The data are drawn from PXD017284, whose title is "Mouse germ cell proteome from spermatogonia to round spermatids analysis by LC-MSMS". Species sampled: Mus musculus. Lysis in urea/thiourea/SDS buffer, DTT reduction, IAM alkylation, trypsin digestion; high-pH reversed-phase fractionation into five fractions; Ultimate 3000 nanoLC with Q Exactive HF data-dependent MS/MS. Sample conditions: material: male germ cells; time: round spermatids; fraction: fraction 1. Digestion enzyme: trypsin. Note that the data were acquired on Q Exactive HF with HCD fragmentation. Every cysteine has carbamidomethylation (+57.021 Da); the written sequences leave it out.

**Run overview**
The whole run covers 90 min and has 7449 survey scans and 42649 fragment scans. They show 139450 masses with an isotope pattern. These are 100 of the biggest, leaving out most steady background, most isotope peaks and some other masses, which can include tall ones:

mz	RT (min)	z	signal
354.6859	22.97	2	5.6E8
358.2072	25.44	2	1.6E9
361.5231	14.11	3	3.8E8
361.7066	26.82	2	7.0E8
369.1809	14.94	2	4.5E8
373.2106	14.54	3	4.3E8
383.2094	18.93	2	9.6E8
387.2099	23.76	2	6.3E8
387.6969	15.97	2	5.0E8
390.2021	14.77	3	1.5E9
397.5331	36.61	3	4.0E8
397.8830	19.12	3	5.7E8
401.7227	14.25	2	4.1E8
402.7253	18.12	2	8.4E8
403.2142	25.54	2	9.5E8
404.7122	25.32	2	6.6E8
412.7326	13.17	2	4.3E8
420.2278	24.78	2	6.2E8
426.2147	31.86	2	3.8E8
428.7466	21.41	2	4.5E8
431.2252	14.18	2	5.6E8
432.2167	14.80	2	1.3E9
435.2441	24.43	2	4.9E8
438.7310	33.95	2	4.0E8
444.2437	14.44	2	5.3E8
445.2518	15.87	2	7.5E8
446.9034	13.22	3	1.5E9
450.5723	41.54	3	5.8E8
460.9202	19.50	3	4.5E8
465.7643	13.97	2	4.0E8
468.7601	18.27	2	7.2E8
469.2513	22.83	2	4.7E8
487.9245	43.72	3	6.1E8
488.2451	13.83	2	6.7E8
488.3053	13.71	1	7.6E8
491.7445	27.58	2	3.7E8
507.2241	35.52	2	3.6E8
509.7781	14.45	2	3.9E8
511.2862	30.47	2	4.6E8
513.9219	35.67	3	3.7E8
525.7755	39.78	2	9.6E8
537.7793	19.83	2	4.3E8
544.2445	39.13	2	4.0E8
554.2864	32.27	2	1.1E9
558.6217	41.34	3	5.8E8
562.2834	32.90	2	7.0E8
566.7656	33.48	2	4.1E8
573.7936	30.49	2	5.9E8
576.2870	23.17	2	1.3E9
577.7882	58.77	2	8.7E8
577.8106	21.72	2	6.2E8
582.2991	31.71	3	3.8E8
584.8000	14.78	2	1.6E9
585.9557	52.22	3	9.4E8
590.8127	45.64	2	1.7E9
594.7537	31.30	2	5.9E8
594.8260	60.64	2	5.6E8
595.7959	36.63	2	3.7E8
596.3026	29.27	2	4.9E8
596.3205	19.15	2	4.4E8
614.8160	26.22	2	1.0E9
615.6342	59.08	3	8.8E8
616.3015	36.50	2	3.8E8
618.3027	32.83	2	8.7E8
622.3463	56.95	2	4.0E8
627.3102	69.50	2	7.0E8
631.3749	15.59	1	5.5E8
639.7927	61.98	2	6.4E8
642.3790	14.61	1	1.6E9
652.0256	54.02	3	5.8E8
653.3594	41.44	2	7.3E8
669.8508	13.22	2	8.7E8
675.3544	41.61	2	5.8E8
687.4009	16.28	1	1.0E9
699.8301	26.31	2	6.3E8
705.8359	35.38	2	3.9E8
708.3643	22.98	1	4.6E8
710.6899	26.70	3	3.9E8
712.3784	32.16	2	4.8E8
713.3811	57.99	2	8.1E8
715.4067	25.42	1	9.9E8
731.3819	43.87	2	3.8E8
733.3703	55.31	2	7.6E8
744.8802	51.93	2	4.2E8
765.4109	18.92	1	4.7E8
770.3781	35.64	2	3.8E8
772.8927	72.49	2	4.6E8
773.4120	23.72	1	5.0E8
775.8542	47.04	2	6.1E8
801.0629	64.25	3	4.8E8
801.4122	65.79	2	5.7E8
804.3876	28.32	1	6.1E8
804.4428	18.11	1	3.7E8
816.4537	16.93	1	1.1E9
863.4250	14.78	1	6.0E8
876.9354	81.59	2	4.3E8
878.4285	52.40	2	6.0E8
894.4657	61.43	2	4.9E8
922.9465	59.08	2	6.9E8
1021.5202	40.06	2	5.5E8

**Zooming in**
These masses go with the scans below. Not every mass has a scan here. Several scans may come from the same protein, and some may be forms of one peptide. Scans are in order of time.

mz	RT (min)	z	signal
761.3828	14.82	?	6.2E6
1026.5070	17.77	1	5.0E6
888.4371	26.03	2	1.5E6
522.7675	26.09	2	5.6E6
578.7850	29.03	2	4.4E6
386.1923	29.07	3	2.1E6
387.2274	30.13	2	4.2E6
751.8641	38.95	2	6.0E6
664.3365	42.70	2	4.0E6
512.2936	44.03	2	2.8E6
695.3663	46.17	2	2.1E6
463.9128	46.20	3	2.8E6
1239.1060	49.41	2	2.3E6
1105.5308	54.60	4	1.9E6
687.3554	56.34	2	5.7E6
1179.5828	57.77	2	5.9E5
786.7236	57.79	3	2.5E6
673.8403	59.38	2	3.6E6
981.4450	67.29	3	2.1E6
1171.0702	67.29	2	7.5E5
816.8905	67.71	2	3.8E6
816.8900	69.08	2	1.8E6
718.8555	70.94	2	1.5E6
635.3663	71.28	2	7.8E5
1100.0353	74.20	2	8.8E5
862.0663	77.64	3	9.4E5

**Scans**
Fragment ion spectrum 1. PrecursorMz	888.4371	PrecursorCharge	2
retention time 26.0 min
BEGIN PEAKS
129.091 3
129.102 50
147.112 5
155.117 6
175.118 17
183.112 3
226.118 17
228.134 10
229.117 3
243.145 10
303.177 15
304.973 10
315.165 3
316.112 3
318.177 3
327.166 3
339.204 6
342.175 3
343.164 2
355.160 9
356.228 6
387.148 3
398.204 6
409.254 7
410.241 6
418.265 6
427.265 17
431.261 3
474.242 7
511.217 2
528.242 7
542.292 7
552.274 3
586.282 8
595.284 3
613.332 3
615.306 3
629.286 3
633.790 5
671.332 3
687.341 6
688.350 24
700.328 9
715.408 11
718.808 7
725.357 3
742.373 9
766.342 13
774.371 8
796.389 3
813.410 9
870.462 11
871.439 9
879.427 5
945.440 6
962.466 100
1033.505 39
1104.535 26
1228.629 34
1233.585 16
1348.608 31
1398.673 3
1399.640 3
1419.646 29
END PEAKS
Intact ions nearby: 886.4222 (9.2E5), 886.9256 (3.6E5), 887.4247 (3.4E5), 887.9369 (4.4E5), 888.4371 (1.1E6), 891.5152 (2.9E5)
Peak assignments: y1 at 175.118, b2 at 228.134, internal-NK at 243.145, y2 at 303.177, internal-KAD at 315.165, internal-ADE at 316.112, b3-NH3 at 339.204, b3 at 356.228, internal-ADEA at 387.148, b8-H2O^2 at 398.204, b4-H2O at 409.254, b4-NH3 at 410.241, b4 at 427.265, b5 at 542.292, y4 at 595.284, b6 at 671.332, b7 at 742.373, y6 at 766.342, y14^2 at 774.371, b8-NH3 at 796.389, b8 at 813.410, p-NH3^2 at 879.427, y8-NH3 at 945.440, y8 at 962.466, y9 at 1033.505, y10 at 1104.535, y11 at 1233.585, y12 at 1348.608, y13 at 1419.646
Best hit: LNKADEAAPVGNYEQR picked at isotope +1
Assignment confidence: confident

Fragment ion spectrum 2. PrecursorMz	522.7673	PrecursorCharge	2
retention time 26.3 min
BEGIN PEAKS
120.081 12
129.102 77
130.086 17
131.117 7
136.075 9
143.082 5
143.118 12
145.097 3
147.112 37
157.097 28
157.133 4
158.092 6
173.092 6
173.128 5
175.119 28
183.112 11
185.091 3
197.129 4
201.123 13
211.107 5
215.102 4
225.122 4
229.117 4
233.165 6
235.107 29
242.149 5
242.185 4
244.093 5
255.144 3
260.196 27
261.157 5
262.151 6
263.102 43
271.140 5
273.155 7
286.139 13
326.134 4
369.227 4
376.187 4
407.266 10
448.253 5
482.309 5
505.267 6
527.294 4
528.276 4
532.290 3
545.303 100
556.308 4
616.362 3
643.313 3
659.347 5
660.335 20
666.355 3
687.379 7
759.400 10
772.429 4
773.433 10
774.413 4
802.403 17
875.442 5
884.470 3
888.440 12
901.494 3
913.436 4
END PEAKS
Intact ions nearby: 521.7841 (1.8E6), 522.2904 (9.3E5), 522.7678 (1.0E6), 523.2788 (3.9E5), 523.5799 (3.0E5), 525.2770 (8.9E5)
Peak assignments: a2 at 129.102, b2 at 157.097, y1-NH3 at 158.092, y1 at 175.119, internal-PS at 185.091, internal-VE-CO at 201.123, internal-VE-H2O at 211.107, internal-VD at 215.102, internal-VE at 229.117, y2 at 262.151, y5^2 at 273.155, b3 at 286.139, y4 at 448.253, y5-H2O at 527.294, y5-NH3 at 528.276, y5 at 545.303, y6 at 660.335, y7 at 759.400, y8 at 888.440
Best hit: GVEVDPSVSR
Assignment confidence: confident

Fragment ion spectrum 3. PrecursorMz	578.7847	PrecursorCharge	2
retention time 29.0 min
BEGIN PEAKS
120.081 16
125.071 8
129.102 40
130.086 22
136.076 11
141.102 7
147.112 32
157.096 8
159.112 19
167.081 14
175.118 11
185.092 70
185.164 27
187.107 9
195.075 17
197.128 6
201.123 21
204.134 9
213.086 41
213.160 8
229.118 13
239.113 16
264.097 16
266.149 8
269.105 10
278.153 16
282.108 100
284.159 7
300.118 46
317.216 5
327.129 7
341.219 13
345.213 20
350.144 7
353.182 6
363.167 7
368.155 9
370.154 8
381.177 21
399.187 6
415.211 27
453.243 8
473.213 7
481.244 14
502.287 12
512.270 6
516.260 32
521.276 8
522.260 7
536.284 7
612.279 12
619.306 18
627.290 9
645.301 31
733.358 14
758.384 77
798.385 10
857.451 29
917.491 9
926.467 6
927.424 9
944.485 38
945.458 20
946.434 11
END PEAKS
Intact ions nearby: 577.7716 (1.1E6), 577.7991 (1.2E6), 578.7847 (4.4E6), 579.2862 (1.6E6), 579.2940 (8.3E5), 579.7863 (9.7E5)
Peak assignments: y1-H2O at 129.102, y1-NH3 at 130.086, y1 at 147.112, internal-SV-CO at 159.112, a2 at 185.092, internal-VI-CO at 185.164, internal-SV at 187.107, b2-H2O at 195.075, b2 at 213.086, internal-VI at 213.160, internal-TH at 239.113, internal-PSV-H2O at 266.149, internal-HM at 269.105, y2 at 278.153, b3-H2O at 282.108, internal-PSV at 284.159, b3 at 300.118, internal-ETH-H2O at 350.144, internal-ETH at 368.155, internal-THM at 370.154, b4-H2O at 381.177, b4 at 399.187, y3 at 415.211, b5 at 512.270, y4 at 516.260, y9^2 at 521.276, y5-H2O at 627.290, y5 at 645.301, y6 at 758.384, y7 at 857.451, y8-H2O at 926.467, y8 at 944.485
Best hit: DPSVIETHMK
Assignment confidence: confident

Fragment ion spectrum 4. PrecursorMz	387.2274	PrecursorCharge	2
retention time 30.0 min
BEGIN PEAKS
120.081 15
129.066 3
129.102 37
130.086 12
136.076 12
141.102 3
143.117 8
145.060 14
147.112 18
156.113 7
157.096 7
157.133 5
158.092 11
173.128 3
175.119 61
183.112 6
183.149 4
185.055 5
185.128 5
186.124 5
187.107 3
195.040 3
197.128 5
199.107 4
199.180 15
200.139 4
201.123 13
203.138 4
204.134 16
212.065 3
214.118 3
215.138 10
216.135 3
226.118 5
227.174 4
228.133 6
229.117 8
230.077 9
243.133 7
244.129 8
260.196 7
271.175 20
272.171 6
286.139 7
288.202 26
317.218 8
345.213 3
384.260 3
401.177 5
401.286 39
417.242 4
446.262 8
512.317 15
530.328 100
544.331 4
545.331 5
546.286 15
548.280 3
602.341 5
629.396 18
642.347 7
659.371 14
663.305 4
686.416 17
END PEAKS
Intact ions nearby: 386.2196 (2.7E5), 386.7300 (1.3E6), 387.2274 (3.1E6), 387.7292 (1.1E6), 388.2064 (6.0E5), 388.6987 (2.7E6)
Peak assignments: internal-GV-CO at 129.102, b2 at 145.060, internal-GV at 157.096, y1-NH3 at 158.092, y1 at 175.119, internal-II-CO at 199.180, internal-VE-CO at 201.123, internal-EI-CO at 215.138, a3 at 216.135, b3-H2O at 226.118, internal-II at 227.174, internal-VE at 229.117, internal-EI at 243.133, b3 at 244.129, y2-NH3 at 271.175, internal-GVE at 286.139, y2 at 288.202, y3-NH3 at 384.260, y3 at 401.286, y4-H2O at 512.317, y4 at 530.328, y5 at 629.396, y6 at 686.416
Best hit: SGVEIIR
Assignment confidence: tentative
Other contenders: SGVELLR - tentative

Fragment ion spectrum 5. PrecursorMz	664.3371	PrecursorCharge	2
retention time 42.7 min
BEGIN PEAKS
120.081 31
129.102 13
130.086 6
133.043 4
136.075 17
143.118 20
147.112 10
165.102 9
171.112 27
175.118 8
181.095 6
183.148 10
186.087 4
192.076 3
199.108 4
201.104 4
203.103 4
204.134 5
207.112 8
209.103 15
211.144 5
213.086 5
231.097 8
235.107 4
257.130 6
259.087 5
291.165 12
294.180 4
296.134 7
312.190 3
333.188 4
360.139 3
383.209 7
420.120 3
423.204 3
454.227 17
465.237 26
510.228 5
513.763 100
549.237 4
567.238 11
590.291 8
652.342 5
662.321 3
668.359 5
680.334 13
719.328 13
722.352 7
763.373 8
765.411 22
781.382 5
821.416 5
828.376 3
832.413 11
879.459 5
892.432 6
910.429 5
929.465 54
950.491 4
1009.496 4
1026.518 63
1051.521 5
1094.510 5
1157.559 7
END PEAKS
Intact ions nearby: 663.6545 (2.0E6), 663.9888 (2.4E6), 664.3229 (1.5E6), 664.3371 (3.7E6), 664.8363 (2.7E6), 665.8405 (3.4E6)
Peak assignments: a2 at 143.118, b2 at 171.112, y1 at 175.118, internal-PL-CO at 183.148, internal-PL at 211.144, y3 at 333.188, y8^2 at 465.237, y9^2 at 513.763, y5 at 590.291, y6 at 719.328, y7 at 832.413, y8 at 929.465, y9-NH3 at 1009.496, y9 at 1026.518, y10 at 1157.559
Best hit: AVMPPLEQEASR
Assignment confidence: confident

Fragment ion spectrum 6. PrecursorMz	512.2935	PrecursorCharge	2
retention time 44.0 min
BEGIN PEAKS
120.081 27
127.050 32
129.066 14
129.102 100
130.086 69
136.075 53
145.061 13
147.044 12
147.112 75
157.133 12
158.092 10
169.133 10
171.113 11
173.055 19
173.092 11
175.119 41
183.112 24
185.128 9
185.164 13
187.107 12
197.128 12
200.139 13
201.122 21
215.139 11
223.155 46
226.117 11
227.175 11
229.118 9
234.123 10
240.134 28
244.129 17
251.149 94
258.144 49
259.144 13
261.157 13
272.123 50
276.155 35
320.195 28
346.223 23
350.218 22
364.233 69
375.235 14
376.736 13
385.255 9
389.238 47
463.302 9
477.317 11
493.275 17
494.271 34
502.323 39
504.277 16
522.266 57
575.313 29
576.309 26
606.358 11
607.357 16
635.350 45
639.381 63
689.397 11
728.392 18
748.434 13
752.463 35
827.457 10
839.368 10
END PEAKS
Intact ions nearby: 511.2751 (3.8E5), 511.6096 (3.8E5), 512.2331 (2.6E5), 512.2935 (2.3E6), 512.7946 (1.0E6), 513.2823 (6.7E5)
Peak assignments: y1-H2O at 129.102, y1-NH3 at 130.086, a2 at 145.061, y1 at 147.112, b2 at 173.055, a3 at 244.129, y2-H2O at 258.144, b3 at 272.123, y2 at 276.155, y5^2 at 320.195, internal-VLH at 350.218, internal-LHI at 364.233, y6^2 at 376.736, y3 at 389.238, internal-VLHI at 463.302, internal-LHII at 477.317, internal-HIIE at 493.275, a5 at 494.271, y4 at 502.323, b5 at 522.266, a6 at 607.357, b6 at 635.350, y5 at 639.381, b7 at 748.434, y6 at 752.463
Best hit: GDVLHIIEK
Assignment confidence: confident

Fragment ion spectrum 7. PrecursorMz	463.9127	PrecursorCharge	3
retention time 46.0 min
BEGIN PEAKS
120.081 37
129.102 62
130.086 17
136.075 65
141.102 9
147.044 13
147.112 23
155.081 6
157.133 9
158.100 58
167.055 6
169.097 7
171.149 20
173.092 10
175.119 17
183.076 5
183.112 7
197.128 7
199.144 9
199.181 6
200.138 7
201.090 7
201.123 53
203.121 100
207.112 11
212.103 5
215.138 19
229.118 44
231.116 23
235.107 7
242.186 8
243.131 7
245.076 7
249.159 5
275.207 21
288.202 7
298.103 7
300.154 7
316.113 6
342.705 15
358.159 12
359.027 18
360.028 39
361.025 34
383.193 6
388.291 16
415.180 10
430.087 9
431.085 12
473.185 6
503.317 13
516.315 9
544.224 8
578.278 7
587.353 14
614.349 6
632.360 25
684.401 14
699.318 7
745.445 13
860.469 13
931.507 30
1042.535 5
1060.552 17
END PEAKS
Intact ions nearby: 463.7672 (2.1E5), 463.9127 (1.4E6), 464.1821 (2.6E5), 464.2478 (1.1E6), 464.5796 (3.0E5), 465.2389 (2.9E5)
Peak assignments: y1-H2O at 129.102, y1-NH3 at 130.086, y1 at 147.112, a2 at 203.121, b2 at 231.116, y2 at 275.207, internal-EAD-H2O at 298.103, internal-VEA at 300.154, internal-EAD at 316.113, internal-DIE at 358.159, y3 at 388.291, internal-VEAD at 415.180, internal-DIED at 473.185, y4 at 503.317, y5-H2O at 614.349, y5 at 632.360, y6 at 745.445, y7 at 860.469, y8 at 931.507, y9-H2O at 1042.535, y9 at 1060.552
Best hit: MVVEADIEDIKK
Assignment confidence: confident

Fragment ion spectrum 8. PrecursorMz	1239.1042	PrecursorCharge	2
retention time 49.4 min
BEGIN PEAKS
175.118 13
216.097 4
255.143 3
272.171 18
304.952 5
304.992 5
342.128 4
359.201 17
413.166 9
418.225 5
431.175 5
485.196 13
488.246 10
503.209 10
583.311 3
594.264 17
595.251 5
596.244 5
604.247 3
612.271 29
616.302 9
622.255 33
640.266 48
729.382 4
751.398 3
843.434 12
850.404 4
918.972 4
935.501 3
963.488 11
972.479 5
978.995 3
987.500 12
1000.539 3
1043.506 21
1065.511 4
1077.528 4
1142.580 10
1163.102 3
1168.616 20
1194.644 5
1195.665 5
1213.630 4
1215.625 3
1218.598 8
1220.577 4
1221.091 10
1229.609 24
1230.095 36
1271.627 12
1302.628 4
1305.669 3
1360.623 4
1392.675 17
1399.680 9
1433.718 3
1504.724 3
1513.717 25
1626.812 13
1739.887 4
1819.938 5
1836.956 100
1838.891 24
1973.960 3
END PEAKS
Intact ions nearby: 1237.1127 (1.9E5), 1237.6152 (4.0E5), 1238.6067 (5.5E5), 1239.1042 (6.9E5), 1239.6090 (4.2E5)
Peak assignments: y1 at 175.118, internal-NT at 216.097, y2-NH3 at 255.143, y2 at 272.171, y3 at 359.201, b5-H2O at 485.196, y4 at 488.246, b5 at 503.209, a6 at 612.271, y5 at 616.302, b6-H2O at 622.255, b6 at 640.266, y6 at 729.382, y7 at 843.434, b8 at 850.404, y16^2 at 918.972, b9 at 963.488, y8 at 972.479, y17-NH3^2 at 978.995, y17^2 at 987.500, y9 at 1043.506, b10 at 1077.528, y10 at 1142.580, p-H2O^2 at 1229.609, p-NH3^2 at 1230.095, y11 at 1271.627, y12 at 1399.680, b13 at 1433.718, b14 at 1504.724, y13 at 1513.717, y14 at 1626.812, y15 at 1739.887, y16-NH3 at 1819.938, y16 at 1836.956
Best hit: EASNTHPLLNQEVAENIQESPR picked at isotope +1
Assignment confidence: confident

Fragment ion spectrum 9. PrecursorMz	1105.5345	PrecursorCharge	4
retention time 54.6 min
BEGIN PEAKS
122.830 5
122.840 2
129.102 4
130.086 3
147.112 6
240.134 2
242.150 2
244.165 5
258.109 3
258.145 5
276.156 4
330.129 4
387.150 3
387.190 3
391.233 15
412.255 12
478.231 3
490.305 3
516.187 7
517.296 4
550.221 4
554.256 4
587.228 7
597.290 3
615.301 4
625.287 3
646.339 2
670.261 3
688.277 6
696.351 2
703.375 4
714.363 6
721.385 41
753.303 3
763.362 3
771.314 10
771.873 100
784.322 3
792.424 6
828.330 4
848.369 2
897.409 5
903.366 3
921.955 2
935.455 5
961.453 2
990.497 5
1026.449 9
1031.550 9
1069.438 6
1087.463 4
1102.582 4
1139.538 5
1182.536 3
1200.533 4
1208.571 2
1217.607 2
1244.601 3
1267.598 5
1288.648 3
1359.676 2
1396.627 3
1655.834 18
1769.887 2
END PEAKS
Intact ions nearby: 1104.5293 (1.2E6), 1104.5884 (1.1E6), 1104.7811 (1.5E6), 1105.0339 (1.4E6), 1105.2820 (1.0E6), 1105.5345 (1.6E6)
Peak assignments: none made
Best hit: no peptide assigned

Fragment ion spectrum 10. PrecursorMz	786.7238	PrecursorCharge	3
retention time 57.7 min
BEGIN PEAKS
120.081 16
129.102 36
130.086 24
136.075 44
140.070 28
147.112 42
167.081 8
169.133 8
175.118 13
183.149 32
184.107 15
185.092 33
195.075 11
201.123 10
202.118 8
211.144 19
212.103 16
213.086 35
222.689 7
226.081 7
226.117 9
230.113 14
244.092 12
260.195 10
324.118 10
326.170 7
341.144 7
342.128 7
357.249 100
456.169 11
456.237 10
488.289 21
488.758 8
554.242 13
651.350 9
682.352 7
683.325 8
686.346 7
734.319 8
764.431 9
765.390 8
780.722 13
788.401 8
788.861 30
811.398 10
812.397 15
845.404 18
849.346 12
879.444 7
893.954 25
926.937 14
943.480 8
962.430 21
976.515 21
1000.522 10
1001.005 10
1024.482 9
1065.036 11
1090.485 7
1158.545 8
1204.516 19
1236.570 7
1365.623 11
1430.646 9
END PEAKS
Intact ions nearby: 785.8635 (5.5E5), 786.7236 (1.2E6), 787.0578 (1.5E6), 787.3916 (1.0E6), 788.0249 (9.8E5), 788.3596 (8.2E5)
Peak assignments: y1-H2O at 129.102, y1-NH3 at 130.086, immonium Y at 136.075, y1 at 147.112, internal-PI-CO at 183.149, internal-VT at 201.123, a2 at 202.118, internal-PI at 211.144, b2-H2O at 212.103, b2-NH3 at 213.086, internal-EN-H2O at 226.081, b2 at 230.113, internal-EN at 244.092, y2 at 260.195, internal-PDI at 326.170, b3-H2O at 341.144, b3-NH3 at 342.128, y3 at 357.249, b4-NH3 at 456.169, y4 at 488.289, y8^2 at 488.758, internal-PPTEE at 554.242, y5 at 651.350, b12-NH3^2 at 683.325, y6 at 764.431, y13^2 at 765.390, p-H2O^3 at 780.722, b14-H2O^2 at 788.861, b7-H2O at 811.398, b7-NH3 at 812.397, b15-H2O^2 at 845.404, y15^2 at 893.954, b16-H2O^2 at 926.937, y16^2 at 943.480, y8 at 976.515, y17^2 at 1000.522, y18^2 at 1065.036, b11-NH3 at 1236.570, b12-NH3 at 1365.623
Best hit: QTENVTRPPTEEPDIYMPIK
Assignment confidence: confident

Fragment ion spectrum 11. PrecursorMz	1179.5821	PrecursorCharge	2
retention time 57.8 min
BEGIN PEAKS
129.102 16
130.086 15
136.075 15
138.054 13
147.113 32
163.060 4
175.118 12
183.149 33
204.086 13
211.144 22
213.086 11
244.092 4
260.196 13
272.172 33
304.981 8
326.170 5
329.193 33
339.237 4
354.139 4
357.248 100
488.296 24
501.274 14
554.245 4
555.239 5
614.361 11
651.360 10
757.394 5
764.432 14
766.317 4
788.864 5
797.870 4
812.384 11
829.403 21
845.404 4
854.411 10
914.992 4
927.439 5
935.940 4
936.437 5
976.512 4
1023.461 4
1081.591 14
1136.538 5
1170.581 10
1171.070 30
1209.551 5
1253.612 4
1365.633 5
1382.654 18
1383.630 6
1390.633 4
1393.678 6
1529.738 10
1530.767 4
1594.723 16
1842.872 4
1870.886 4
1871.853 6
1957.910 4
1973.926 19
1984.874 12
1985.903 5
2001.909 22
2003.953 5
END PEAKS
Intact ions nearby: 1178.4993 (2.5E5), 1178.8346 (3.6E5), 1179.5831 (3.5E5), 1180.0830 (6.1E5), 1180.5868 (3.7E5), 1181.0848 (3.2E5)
The same neutral mass as scan 10, at another charge and at about the same time. Shared peaks include scan 10's y1, y2, y3, y4, y5, y6 and y8.
Peak assignments: y1-H2O at 129.102, y1-NH3 at 130.086, immonium Y at 136.075, y1 at 147.113, internal-PI-CO at 183.149, internal-PI at 211.144, b2-NH3 at 213.086, internal-EN at 244.092, y2 at 260.196, internal-PDI at 326.170, y3-H2O at 339.237, y3 at 357.248, y4 at 488.296, internal-PPTEE at 554.245, b5-NH3 at 555.239, y5 at 651.360, y6 at 764.432, b14-H2O^2 at 788.864, b14^2 at 797.870, b7-NH3 at 812.384, b7 at 829.403, b15-H2O^2 at 845.404, b15^2 at 854.411, b16-NH3^2 at 927.439, b16^2 at 935.940, b16^2 isotope at 936.437, y8 at 976.512, p-H2O^2 at 1170.581, p-NH3^2 at 1171.070, b11 at 1253.612, b12-NH3 at 1365.633, b12 at 1382.654, y13 at 1529.738, b14 at 1594.723, a16 at 1842.872, b16 at 1870.886, a17 at 1973.926, b17-NH3 at 1984.874, b17 at 2001.909
Best hit: QTENVTRPPTEEPDIYMPIK
Assignment confidence: fairly confident

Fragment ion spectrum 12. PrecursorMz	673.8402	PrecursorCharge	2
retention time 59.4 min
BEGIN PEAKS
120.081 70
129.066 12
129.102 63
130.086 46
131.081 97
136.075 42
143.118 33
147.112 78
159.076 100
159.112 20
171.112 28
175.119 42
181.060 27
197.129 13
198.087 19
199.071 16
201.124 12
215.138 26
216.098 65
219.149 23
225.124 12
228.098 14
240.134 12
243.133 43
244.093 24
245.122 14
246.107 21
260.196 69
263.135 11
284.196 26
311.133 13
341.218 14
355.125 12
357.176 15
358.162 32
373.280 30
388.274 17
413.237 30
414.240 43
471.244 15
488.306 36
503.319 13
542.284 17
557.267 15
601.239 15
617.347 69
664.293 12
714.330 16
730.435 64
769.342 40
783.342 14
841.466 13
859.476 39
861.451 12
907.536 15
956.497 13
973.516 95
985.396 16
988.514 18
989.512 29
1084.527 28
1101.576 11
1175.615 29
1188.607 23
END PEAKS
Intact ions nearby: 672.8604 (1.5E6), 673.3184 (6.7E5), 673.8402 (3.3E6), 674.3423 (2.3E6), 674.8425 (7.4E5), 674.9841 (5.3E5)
Peak assignments: y1-H2O at 129.102, y1-NH3 at 130.086, a2 at 131.081, y1 at 147.112, b2 at 159.076, internal-SQ-H2O at 198.087, internal-EI-CO at 215.138, internal-SQ at 216.098, internal-EI-H2O at 225.124, b3-H2O at 228.098, internal-EI at 243.133, internal-NE at 244.093, b3 at 246.107, y2 at 260.196, internal-NEI at 357.176, internal-IED at 358.162, y3 at 373.280, internal-IEDL at 471.244, y4 at 488.306, y9-H2O^2 at 542.284, y5 at 617.347, y6 at 730.435, y7-H2O at 841.466, y7 at 859.476, y8-NH3 at 956.497, y8 at 973.516, y9 at 1101.576, y10 at 1188.607
Best hit: SASQNEIEDLIK
Assignment confidence: confident

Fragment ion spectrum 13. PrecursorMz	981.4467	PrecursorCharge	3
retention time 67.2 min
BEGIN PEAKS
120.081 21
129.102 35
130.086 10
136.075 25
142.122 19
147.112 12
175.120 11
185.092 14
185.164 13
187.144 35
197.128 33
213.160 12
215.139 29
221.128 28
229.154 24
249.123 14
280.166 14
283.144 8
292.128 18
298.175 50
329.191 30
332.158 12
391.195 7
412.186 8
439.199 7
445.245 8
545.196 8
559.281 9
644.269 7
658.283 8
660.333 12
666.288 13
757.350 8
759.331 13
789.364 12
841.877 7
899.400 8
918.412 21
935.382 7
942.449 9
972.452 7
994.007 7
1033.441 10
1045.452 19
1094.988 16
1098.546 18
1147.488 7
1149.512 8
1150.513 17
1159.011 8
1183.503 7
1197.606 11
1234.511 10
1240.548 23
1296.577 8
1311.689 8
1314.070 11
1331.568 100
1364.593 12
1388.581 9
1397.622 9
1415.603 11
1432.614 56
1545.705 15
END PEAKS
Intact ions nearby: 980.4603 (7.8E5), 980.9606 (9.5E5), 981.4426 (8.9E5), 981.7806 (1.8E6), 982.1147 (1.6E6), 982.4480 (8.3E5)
Peak assignments: immonium F at 120.081, immonium Y at 136.075, y1 at 175.120, internal-PS at 185.092, a2 at 187.144, b2-H2O at 197.128, b2 at 215.139, internal-TF-CO at 221.128, internal-TF at 249.123, internal-YQ at 292.128, b3-H2O at 298.175, y3 at 329.191, internal-YQV at 391.195, internal-TFY at 412.186, internal-FYQ at 439.199, b4-H2O at 445.245, internal-YEDH at 545.196, y5 at 559.281, y6 at 660.333, y12^2 at 666.288, y7 at 789.364, y15^2 at 841.877, y16^2 at 899.400, y8 at 918.412, y9 at 1033.441, y18^2 at 1045.452, y19^2 at 1094.988, y10 at 1147.488, y20-NH3^2 at 1150.513, y20^2 at 1159.011, b20-H2O^2 at 1183.503, y11 at 1234.511, y21^2 at 1240.548, y22^2 at 1314.070, y12 at 1331.568, y23^2 at 1364.593, b11 at 1397.622, y13-NH3 at 1415.603, y13 at 1432.614, y14 at 1545.705
Best hit: ITTFYQVYEDHITPSNDEETTEGPR
Assignment confidence: confident

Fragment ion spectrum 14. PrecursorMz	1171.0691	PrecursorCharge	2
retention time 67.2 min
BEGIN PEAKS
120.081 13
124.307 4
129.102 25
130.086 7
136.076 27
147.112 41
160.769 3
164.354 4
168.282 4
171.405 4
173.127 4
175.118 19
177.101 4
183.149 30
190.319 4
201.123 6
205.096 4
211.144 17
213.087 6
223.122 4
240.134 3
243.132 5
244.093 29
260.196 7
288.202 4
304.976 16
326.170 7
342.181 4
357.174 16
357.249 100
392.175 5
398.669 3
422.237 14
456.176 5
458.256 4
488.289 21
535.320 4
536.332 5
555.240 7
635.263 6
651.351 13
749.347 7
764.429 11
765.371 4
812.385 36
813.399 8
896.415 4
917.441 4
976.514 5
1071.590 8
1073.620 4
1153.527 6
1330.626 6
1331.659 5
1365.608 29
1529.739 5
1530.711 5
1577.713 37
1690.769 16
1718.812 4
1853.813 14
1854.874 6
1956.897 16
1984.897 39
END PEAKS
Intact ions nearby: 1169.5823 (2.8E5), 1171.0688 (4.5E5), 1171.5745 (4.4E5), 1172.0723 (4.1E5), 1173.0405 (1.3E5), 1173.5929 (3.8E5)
Compared with scan 10, this peptide measures about 17.03 Da lighter. The peaks in common include scan 10's y1, y2, y3, y4, y5, y6 and y8. Shifted by that mass: scan 10's b2 to 213.087.
Peak assignments: y1-H2O at 129.102, y1-NH3 at 130.086, immonium Y at 136.076, y1 at 147.112, internal-VT-CO at 173.127, internal-PI-CO at 183.149, internal-VT at 201.123, internal-PI at 211.144, b2 at 213.087, internal-EN at 244.093, y2 at 260.196, internal-PDI at 326.170, internal-MPI at 342.181, y3 at 357.249, b4 at 456.176, y4 at 488.289, b5 at 555.240, y5 at 651.351, y6 at 764.429, y13^2 at 765.371, b7 at 812.385, y8 at 976.514, b12 at 1365.608, y13 at 1529.739, b14 at 1577.713, b15 at 1690.769, a17 at 1956.897, b17 at 1984.897
Best hit: [Gln->pyro-Glu]-QTENVTRPPTEEPDIYMPIK
Assignment confidence: confident

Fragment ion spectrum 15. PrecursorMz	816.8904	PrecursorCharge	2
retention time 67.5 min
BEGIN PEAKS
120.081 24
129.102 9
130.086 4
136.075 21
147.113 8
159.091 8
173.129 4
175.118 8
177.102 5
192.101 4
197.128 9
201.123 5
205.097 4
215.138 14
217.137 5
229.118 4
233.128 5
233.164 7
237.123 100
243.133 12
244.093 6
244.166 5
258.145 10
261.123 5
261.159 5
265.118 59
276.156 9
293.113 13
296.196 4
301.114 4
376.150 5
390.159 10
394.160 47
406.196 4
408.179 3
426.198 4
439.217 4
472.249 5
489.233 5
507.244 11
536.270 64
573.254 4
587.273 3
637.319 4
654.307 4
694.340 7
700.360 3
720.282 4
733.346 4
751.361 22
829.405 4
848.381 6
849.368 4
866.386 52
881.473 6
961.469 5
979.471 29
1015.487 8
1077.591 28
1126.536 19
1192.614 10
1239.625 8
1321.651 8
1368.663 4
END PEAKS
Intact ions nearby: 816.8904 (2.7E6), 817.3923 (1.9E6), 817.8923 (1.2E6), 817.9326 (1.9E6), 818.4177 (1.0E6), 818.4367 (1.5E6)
Peak assignments: immonium F at 120.081, y1-H2O at 129.102, y1-NH3 at 130.086, immonium Y at 136.075, y1 at 147.113, internal-LN[Deamidated]-CO at 201.123, internal-EL-CO at 215.138, internal-LN[Deamidated] at 229.118, internal-PY-CO at 233.128, internal-LF-CO at 233.164, a2 at 237.123, internal-EL at 243.133, y2-H2O at 258.145, internal-PY at 261.123, internal-LF at 261.159, b2 at 265.118, y2 at 276.156, internal-YE at 293.113, b3-H2O at 376.150, b3 at 394.160, internal-YEL at 406.196, y3 at 439.217, b4-H2O at 489.233, b4 at 507.244, y4 at 536.270, y5 at 637.319, b5 at 654.307, y6 at 694.340, y7-H2O at 733.346, y7 at 751.361, y8-H2O at 848.381, y8-NH3 at 849.368, y8 at 866.386, y9-H2O at 961.469, y9 at 979.471, y10 at 1126.536, y11 at 1239.625, y12 at 1368.663
Best hit: TYELFLN[Deamidated]GGTPYEK
Assignment confidence: confident

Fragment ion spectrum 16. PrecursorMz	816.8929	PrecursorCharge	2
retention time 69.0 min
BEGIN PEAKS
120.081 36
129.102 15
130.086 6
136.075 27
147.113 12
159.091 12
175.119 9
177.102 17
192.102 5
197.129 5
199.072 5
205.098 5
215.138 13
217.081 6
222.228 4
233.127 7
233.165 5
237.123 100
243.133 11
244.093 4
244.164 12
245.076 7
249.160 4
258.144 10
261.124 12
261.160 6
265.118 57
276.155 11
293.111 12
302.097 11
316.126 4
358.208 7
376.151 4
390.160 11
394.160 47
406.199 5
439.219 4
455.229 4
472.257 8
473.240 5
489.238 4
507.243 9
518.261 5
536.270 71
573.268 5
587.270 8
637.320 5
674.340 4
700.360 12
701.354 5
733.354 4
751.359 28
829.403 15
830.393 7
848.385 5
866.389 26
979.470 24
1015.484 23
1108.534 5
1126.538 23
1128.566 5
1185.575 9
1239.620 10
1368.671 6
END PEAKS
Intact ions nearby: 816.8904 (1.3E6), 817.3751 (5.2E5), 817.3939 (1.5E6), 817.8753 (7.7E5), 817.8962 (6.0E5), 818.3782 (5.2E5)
Same precursor as scan 15, but 2 min later. The peaks in common include that scan's y4, y5, y7, y8, y9, y10, y11 and y12.
Peak assignments: immonium F at 120.081, y1-H2O at 129.102, y1-NH3 at 130.086, immonium Y at 136.075, y1 at 147.113, internal-EL-CO at 215.138, internal-PY-CO at 233.127, internal-LF-CO at 233.165, a2 at 237.123, internal-EL at 243.133, y2-H2O at 258.144, internal-PY at 261.124, internal-LF at 261.160, b2 at 265.118, y2 at 276.155, internal-YE at 293.111, b3-H2O at 376.151, b3 at 394.160, internal-YEL at 406.199, y3 at 439.219, b4-H2O at 489.238, b4 at 507.243, y4-H2O at 518.261, y4 at 536.270, y5 at 637.320, y7-H2O at 733.354, y7 at 751.359, y8 at 866.389, y9 at 979.470, y10-H2O at 1108.534, y10 at 1126.538, y11 at 1239.620, y12 at 1368.671
Best hit: TYELFLN[Deamidated]GGTPYEK
Assignment confidence: confident

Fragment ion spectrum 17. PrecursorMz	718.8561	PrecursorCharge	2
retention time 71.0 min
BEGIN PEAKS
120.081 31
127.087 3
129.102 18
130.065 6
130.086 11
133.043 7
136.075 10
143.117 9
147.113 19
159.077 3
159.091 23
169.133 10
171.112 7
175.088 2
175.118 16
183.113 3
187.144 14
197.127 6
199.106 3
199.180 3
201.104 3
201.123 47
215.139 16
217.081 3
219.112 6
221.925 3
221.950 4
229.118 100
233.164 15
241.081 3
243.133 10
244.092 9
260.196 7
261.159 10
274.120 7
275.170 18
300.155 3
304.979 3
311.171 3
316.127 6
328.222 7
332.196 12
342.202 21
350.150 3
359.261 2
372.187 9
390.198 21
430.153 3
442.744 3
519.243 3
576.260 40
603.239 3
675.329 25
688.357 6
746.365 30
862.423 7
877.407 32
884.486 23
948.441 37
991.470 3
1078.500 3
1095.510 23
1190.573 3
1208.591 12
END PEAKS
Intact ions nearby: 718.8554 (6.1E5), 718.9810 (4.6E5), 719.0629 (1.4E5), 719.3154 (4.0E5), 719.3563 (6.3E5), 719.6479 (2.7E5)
Peak assignments: immonium F at 120.081, y1-H2O at 129.102, y1-NH3 at 130.086, internal-AV-CO at 143.117, y1 at 147.113, internal-AV at 171.112, a2 at 201.123, internal-EL-CO at 215.139, internal-FA at 219.112, b2 at 229.118, internal-LF-CO at 233.164, internal-EL at 243.133, internal-DGA at 244.092, internal-LF at 261.159, internal-AMA at 274.120, y3 at 275.170, internal-LFA at 332.196, b3 at 342.202, internal-FAM at 350.150, y4-H2O at 372.187, y4 at 390.198, y5 at 519.243, y6 at 576.260, y7 at 675.329, y8 at 746.365, y9 at 877.407, y10 at 948.441, y11 at 1095.510, y12 at 1208.591
Best hit: VELFAMAVGEDGAK
Assignment confidence: confident

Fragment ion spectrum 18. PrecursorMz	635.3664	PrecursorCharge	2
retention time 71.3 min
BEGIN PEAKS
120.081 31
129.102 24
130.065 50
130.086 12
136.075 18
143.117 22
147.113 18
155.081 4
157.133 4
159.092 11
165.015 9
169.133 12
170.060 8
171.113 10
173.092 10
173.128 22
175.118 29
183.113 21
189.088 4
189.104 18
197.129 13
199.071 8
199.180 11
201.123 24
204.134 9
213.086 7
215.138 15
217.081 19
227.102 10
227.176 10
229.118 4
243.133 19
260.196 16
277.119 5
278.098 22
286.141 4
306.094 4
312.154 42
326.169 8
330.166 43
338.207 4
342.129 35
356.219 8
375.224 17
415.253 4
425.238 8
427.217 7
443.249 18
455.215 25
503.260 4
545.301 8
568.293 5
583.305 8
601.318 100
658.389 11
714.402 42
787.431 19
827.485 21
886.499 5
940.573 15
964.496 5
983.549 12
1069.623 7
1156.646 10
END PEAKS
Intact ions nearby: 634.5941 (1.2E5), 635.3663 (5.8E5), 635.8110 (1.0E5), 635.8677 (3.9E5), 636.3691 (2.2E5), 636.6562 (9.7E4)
Peak assignments: y1-H2O at 129.102, y1-NH3 at 130.086, y1 at 147.113, a2 at 173.128, b2-H2O at 183.113, internal-SE-CO at 189.088, internal-SE-H2O at 199.071, internal-LL-CO at 199.180, b2 at 201.123, internal-EL-CO at 215.138, internal-SE at 217.081, internal-PE at 227.102, internal-LL at 227.176, internal-DL at 229.118, internal-EL at 243.133, y2 at 260.196, b3-H2O at 312.154, b3 at 330.166, internal-ELL-H2O at 338.207, internal-PED at 342.129, internal-ELL at 356.219, y3 at 375.224, a4 at 415.253, b4-H2O at 425.238, b4 at 443.249, internal-LPED at 455.215, y5-H2O at 583.305, y5 at 601.318, y6 at 714.402, y7 at 827.485, y8 at 940.573, y9 at 1069.623, y10 at 1156.646
Best hit: ISELLLPEDLK
Assignment confidence: confident
Likely interfering peptide: GLDPVEILQER (2+, m/z 634.84): b2 at 171.113, y1 at 175.118, b3 at 286.141, y4 at 545.301, y5 at 658.389, y6 at 787.431, y7 at 886.499, y8 at 983.549

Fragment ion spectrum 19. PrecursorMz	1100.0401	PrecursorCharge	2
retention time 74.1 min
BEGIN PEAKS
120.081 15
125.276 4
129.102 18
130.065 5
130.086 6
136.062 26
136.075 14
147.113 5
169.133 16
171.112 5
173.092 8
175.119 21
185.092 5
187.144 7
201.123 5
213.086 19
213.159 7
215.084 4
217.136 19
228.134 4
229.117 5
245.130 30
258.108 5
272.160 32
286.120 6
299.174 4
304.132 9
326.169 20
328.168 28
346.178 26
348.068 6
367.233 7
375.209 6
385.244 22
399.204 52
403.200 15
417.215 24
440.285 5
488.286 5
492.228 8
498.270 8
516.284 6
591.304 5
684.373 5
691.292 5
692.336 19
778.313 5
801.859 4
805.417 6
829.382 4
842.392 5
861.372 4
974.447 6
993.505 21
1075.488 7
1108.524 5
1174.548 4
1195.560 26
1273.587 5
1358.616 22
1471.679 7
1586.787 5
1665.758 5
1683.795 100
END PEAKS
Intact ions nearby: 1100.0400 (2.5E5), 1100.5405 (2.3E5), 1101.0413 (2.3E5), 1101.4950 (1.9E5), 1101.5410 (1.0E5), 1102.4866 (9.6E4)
Peak assignments: y1-H2O at 129.102, y1-NH3 at 130.086, immonium Y at 136.075, y1 at 147.113, internal-AV at 171.112, internal-TA at 173.092, internal-PD-CO at 185.092, internal-TV at 201.123, internal-PD at 213.086, a2 at 217.136, internal-DL at 229.117, b2 at 245.130, internal-TAV at 272.160, internal-MTA-H2O at 286.120, internal-MTA at 304.132, internal-PDL at 326.169, b3-H2O at 328.168, b3 at 346.178, b4-H2O at 399.204, internal-MTAV at 403.200, b4 at 417.215, a5 at 488.286, y4 at 492.228, b5-H2O at 498.270, b5 at 516.284, y5 at 591.304, internal-PDLYSD at 691.292, y6 at 692.336, y7 at 805.417, y15^2 at 842.392, y9 at 993.505, y10 at 1108.524, y11 at 1195.560, y12 at 1358.616, y13 at 1471.679, y15-H2O at 1665.758, y15 at 1683.795
Best hit: LMTAVPDLYSDSTLTVDTEK
Assignment confidence: confident

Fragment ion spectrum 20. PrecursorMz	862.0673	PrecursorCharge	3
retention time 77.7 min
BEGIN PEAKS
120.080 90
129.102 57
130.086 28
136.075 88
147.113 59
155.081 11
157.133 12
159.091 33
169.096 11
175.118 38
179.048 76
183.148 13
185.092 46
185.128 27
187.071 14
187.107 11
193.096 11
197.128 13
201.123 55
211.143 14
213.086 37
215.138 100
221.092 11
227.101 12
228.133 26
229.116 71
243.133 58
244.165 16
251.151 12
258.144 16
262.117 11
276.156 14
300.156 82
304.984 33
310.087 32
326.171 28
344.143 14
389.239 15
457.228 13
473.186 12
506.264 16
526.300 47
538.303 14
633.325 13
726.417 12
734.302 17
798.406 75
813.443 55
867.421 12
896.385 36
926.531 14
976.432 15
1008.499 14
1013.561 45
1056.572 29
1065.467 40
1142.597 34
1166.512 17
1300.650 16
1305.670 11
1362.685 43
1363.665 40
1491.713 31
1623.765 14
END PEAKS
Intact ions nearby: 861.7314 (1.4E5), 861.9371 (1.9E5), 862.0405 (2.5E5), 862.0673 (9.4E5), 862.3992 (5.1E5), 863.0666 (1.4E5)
Peak assignments: immonium F at 120.080, y1-H2O at 129.102, y1-NH3 at 130.086, immonium Y at 136.075, y1 at 147.113, internal-EG at 187.071, internal-GY-CO at 193.096, internal-SL at 201.123, a2 at 215.138, internal-GY at 221.092, internal-VQ at 228.133, b2 at 243.133, internal-LH at 251.151, y2-H2O at 258.144, internal-FN at 262.117, y2 at 276.156, y3 at 389.239, b4 at 473.186, y4 at 526.300, y6 at 726.417, b6 at 734.302, y7 at 813.443, y8 at 926.531, y9 at 1013.561, y10 at 1142.597, y11 at 1305.670, y12 at 1362.685, y13 at 1491.713
Best hit: LEDDFNVQMEGYESLSSLHLEK picked at isotope +1
Assignment confidence: confident

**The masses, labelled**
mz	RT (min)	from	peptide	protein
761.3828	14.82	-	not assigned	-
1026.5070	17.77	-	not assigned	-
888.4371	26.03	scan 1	LNKADEAAPVGNYEQR picked at isotope +1	Nphp1
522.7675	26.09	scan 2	GVEVDPSVSR	Nphp1
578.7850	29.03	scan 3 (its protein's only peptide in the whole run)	DPSVIETHMK	Manea (rests on one peptide)
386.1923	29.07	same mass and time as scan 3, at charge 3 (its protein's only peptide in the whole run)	DPSVIETHMK	Manea (rests on one peptide)
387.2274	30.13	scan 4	SGVEIIR (I or L uncertain)	Spag17 (or a close relative)
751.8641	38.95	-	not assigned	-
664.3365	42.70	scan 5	AVMPPLEQEASR	Spag17
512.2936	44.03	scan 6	GDVLHIIEK	Nphp1
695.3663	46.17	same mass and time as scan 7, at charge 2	MVVEADIEDIKK	Spag17
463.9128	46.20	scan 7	MVVEADIEDIKK	Spag17
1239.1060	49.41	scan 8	EASNTHPLLNQEVAENIQESPR picked at isotope +1	Spag17
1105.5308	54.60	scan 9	not assigned	-
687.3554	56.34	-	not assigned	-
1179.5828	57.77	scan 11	QTENVTRPPTEEPDIYMPIK	Spag17
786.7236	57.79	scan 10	QTENVTRPPTEEPDIYMPIK	Spag17
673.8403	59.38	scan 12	SASQNEIEDLIK	Spag17
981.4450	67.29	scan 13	ITTFYQVYEDHITPSNDEETTEGPR	Spag17
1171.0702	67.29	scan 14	[Gln->pyro-Glu]-QTENVTRPPTEEPDIYMPIK	Spag17
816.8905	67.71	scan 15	TYELFLN[Deamidated]GGTPYEK	Nphp1
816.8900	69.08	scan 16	TYELFLN[Deamidated]GGTPYEK	Nphp1
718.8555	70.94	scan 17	VELFAMAVGEDGAK	Spag17
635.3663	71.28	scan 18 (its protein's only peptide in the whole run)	ISELLLPEDLK	Asb9 (rests on one peptide)
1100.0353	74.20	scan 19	LMTAVPDLYSDSTLTVDTEK	Spag17
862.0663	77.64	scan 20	LEDDFNVQMEGYESLSSLHLEK picked at isotope +1	Spag17

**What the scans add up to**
- Scans 1, 2, 6, 15 and 16: 4 peptides of Nephrocystin-1 (Nphp1, Q9QY53). These scans cover residues 66-81, 179-187 and 462-485 of its 687 residues.
- Scans 4, 5, 7, 8, 10, 11, 12, 13, 14, 17, 19 and 20: 10 peptides of Sperm-associated antigen 17 (Spag17, Q5S003). These scans cover residues 763-774, 1295-1306, 1476-1500, 1626-1647, 1668-1674, 1964-2005, 2067-2078, 2088-2107 and 2237-2250 of its 2320 residues. 1 of the peptides could also come from a close relative.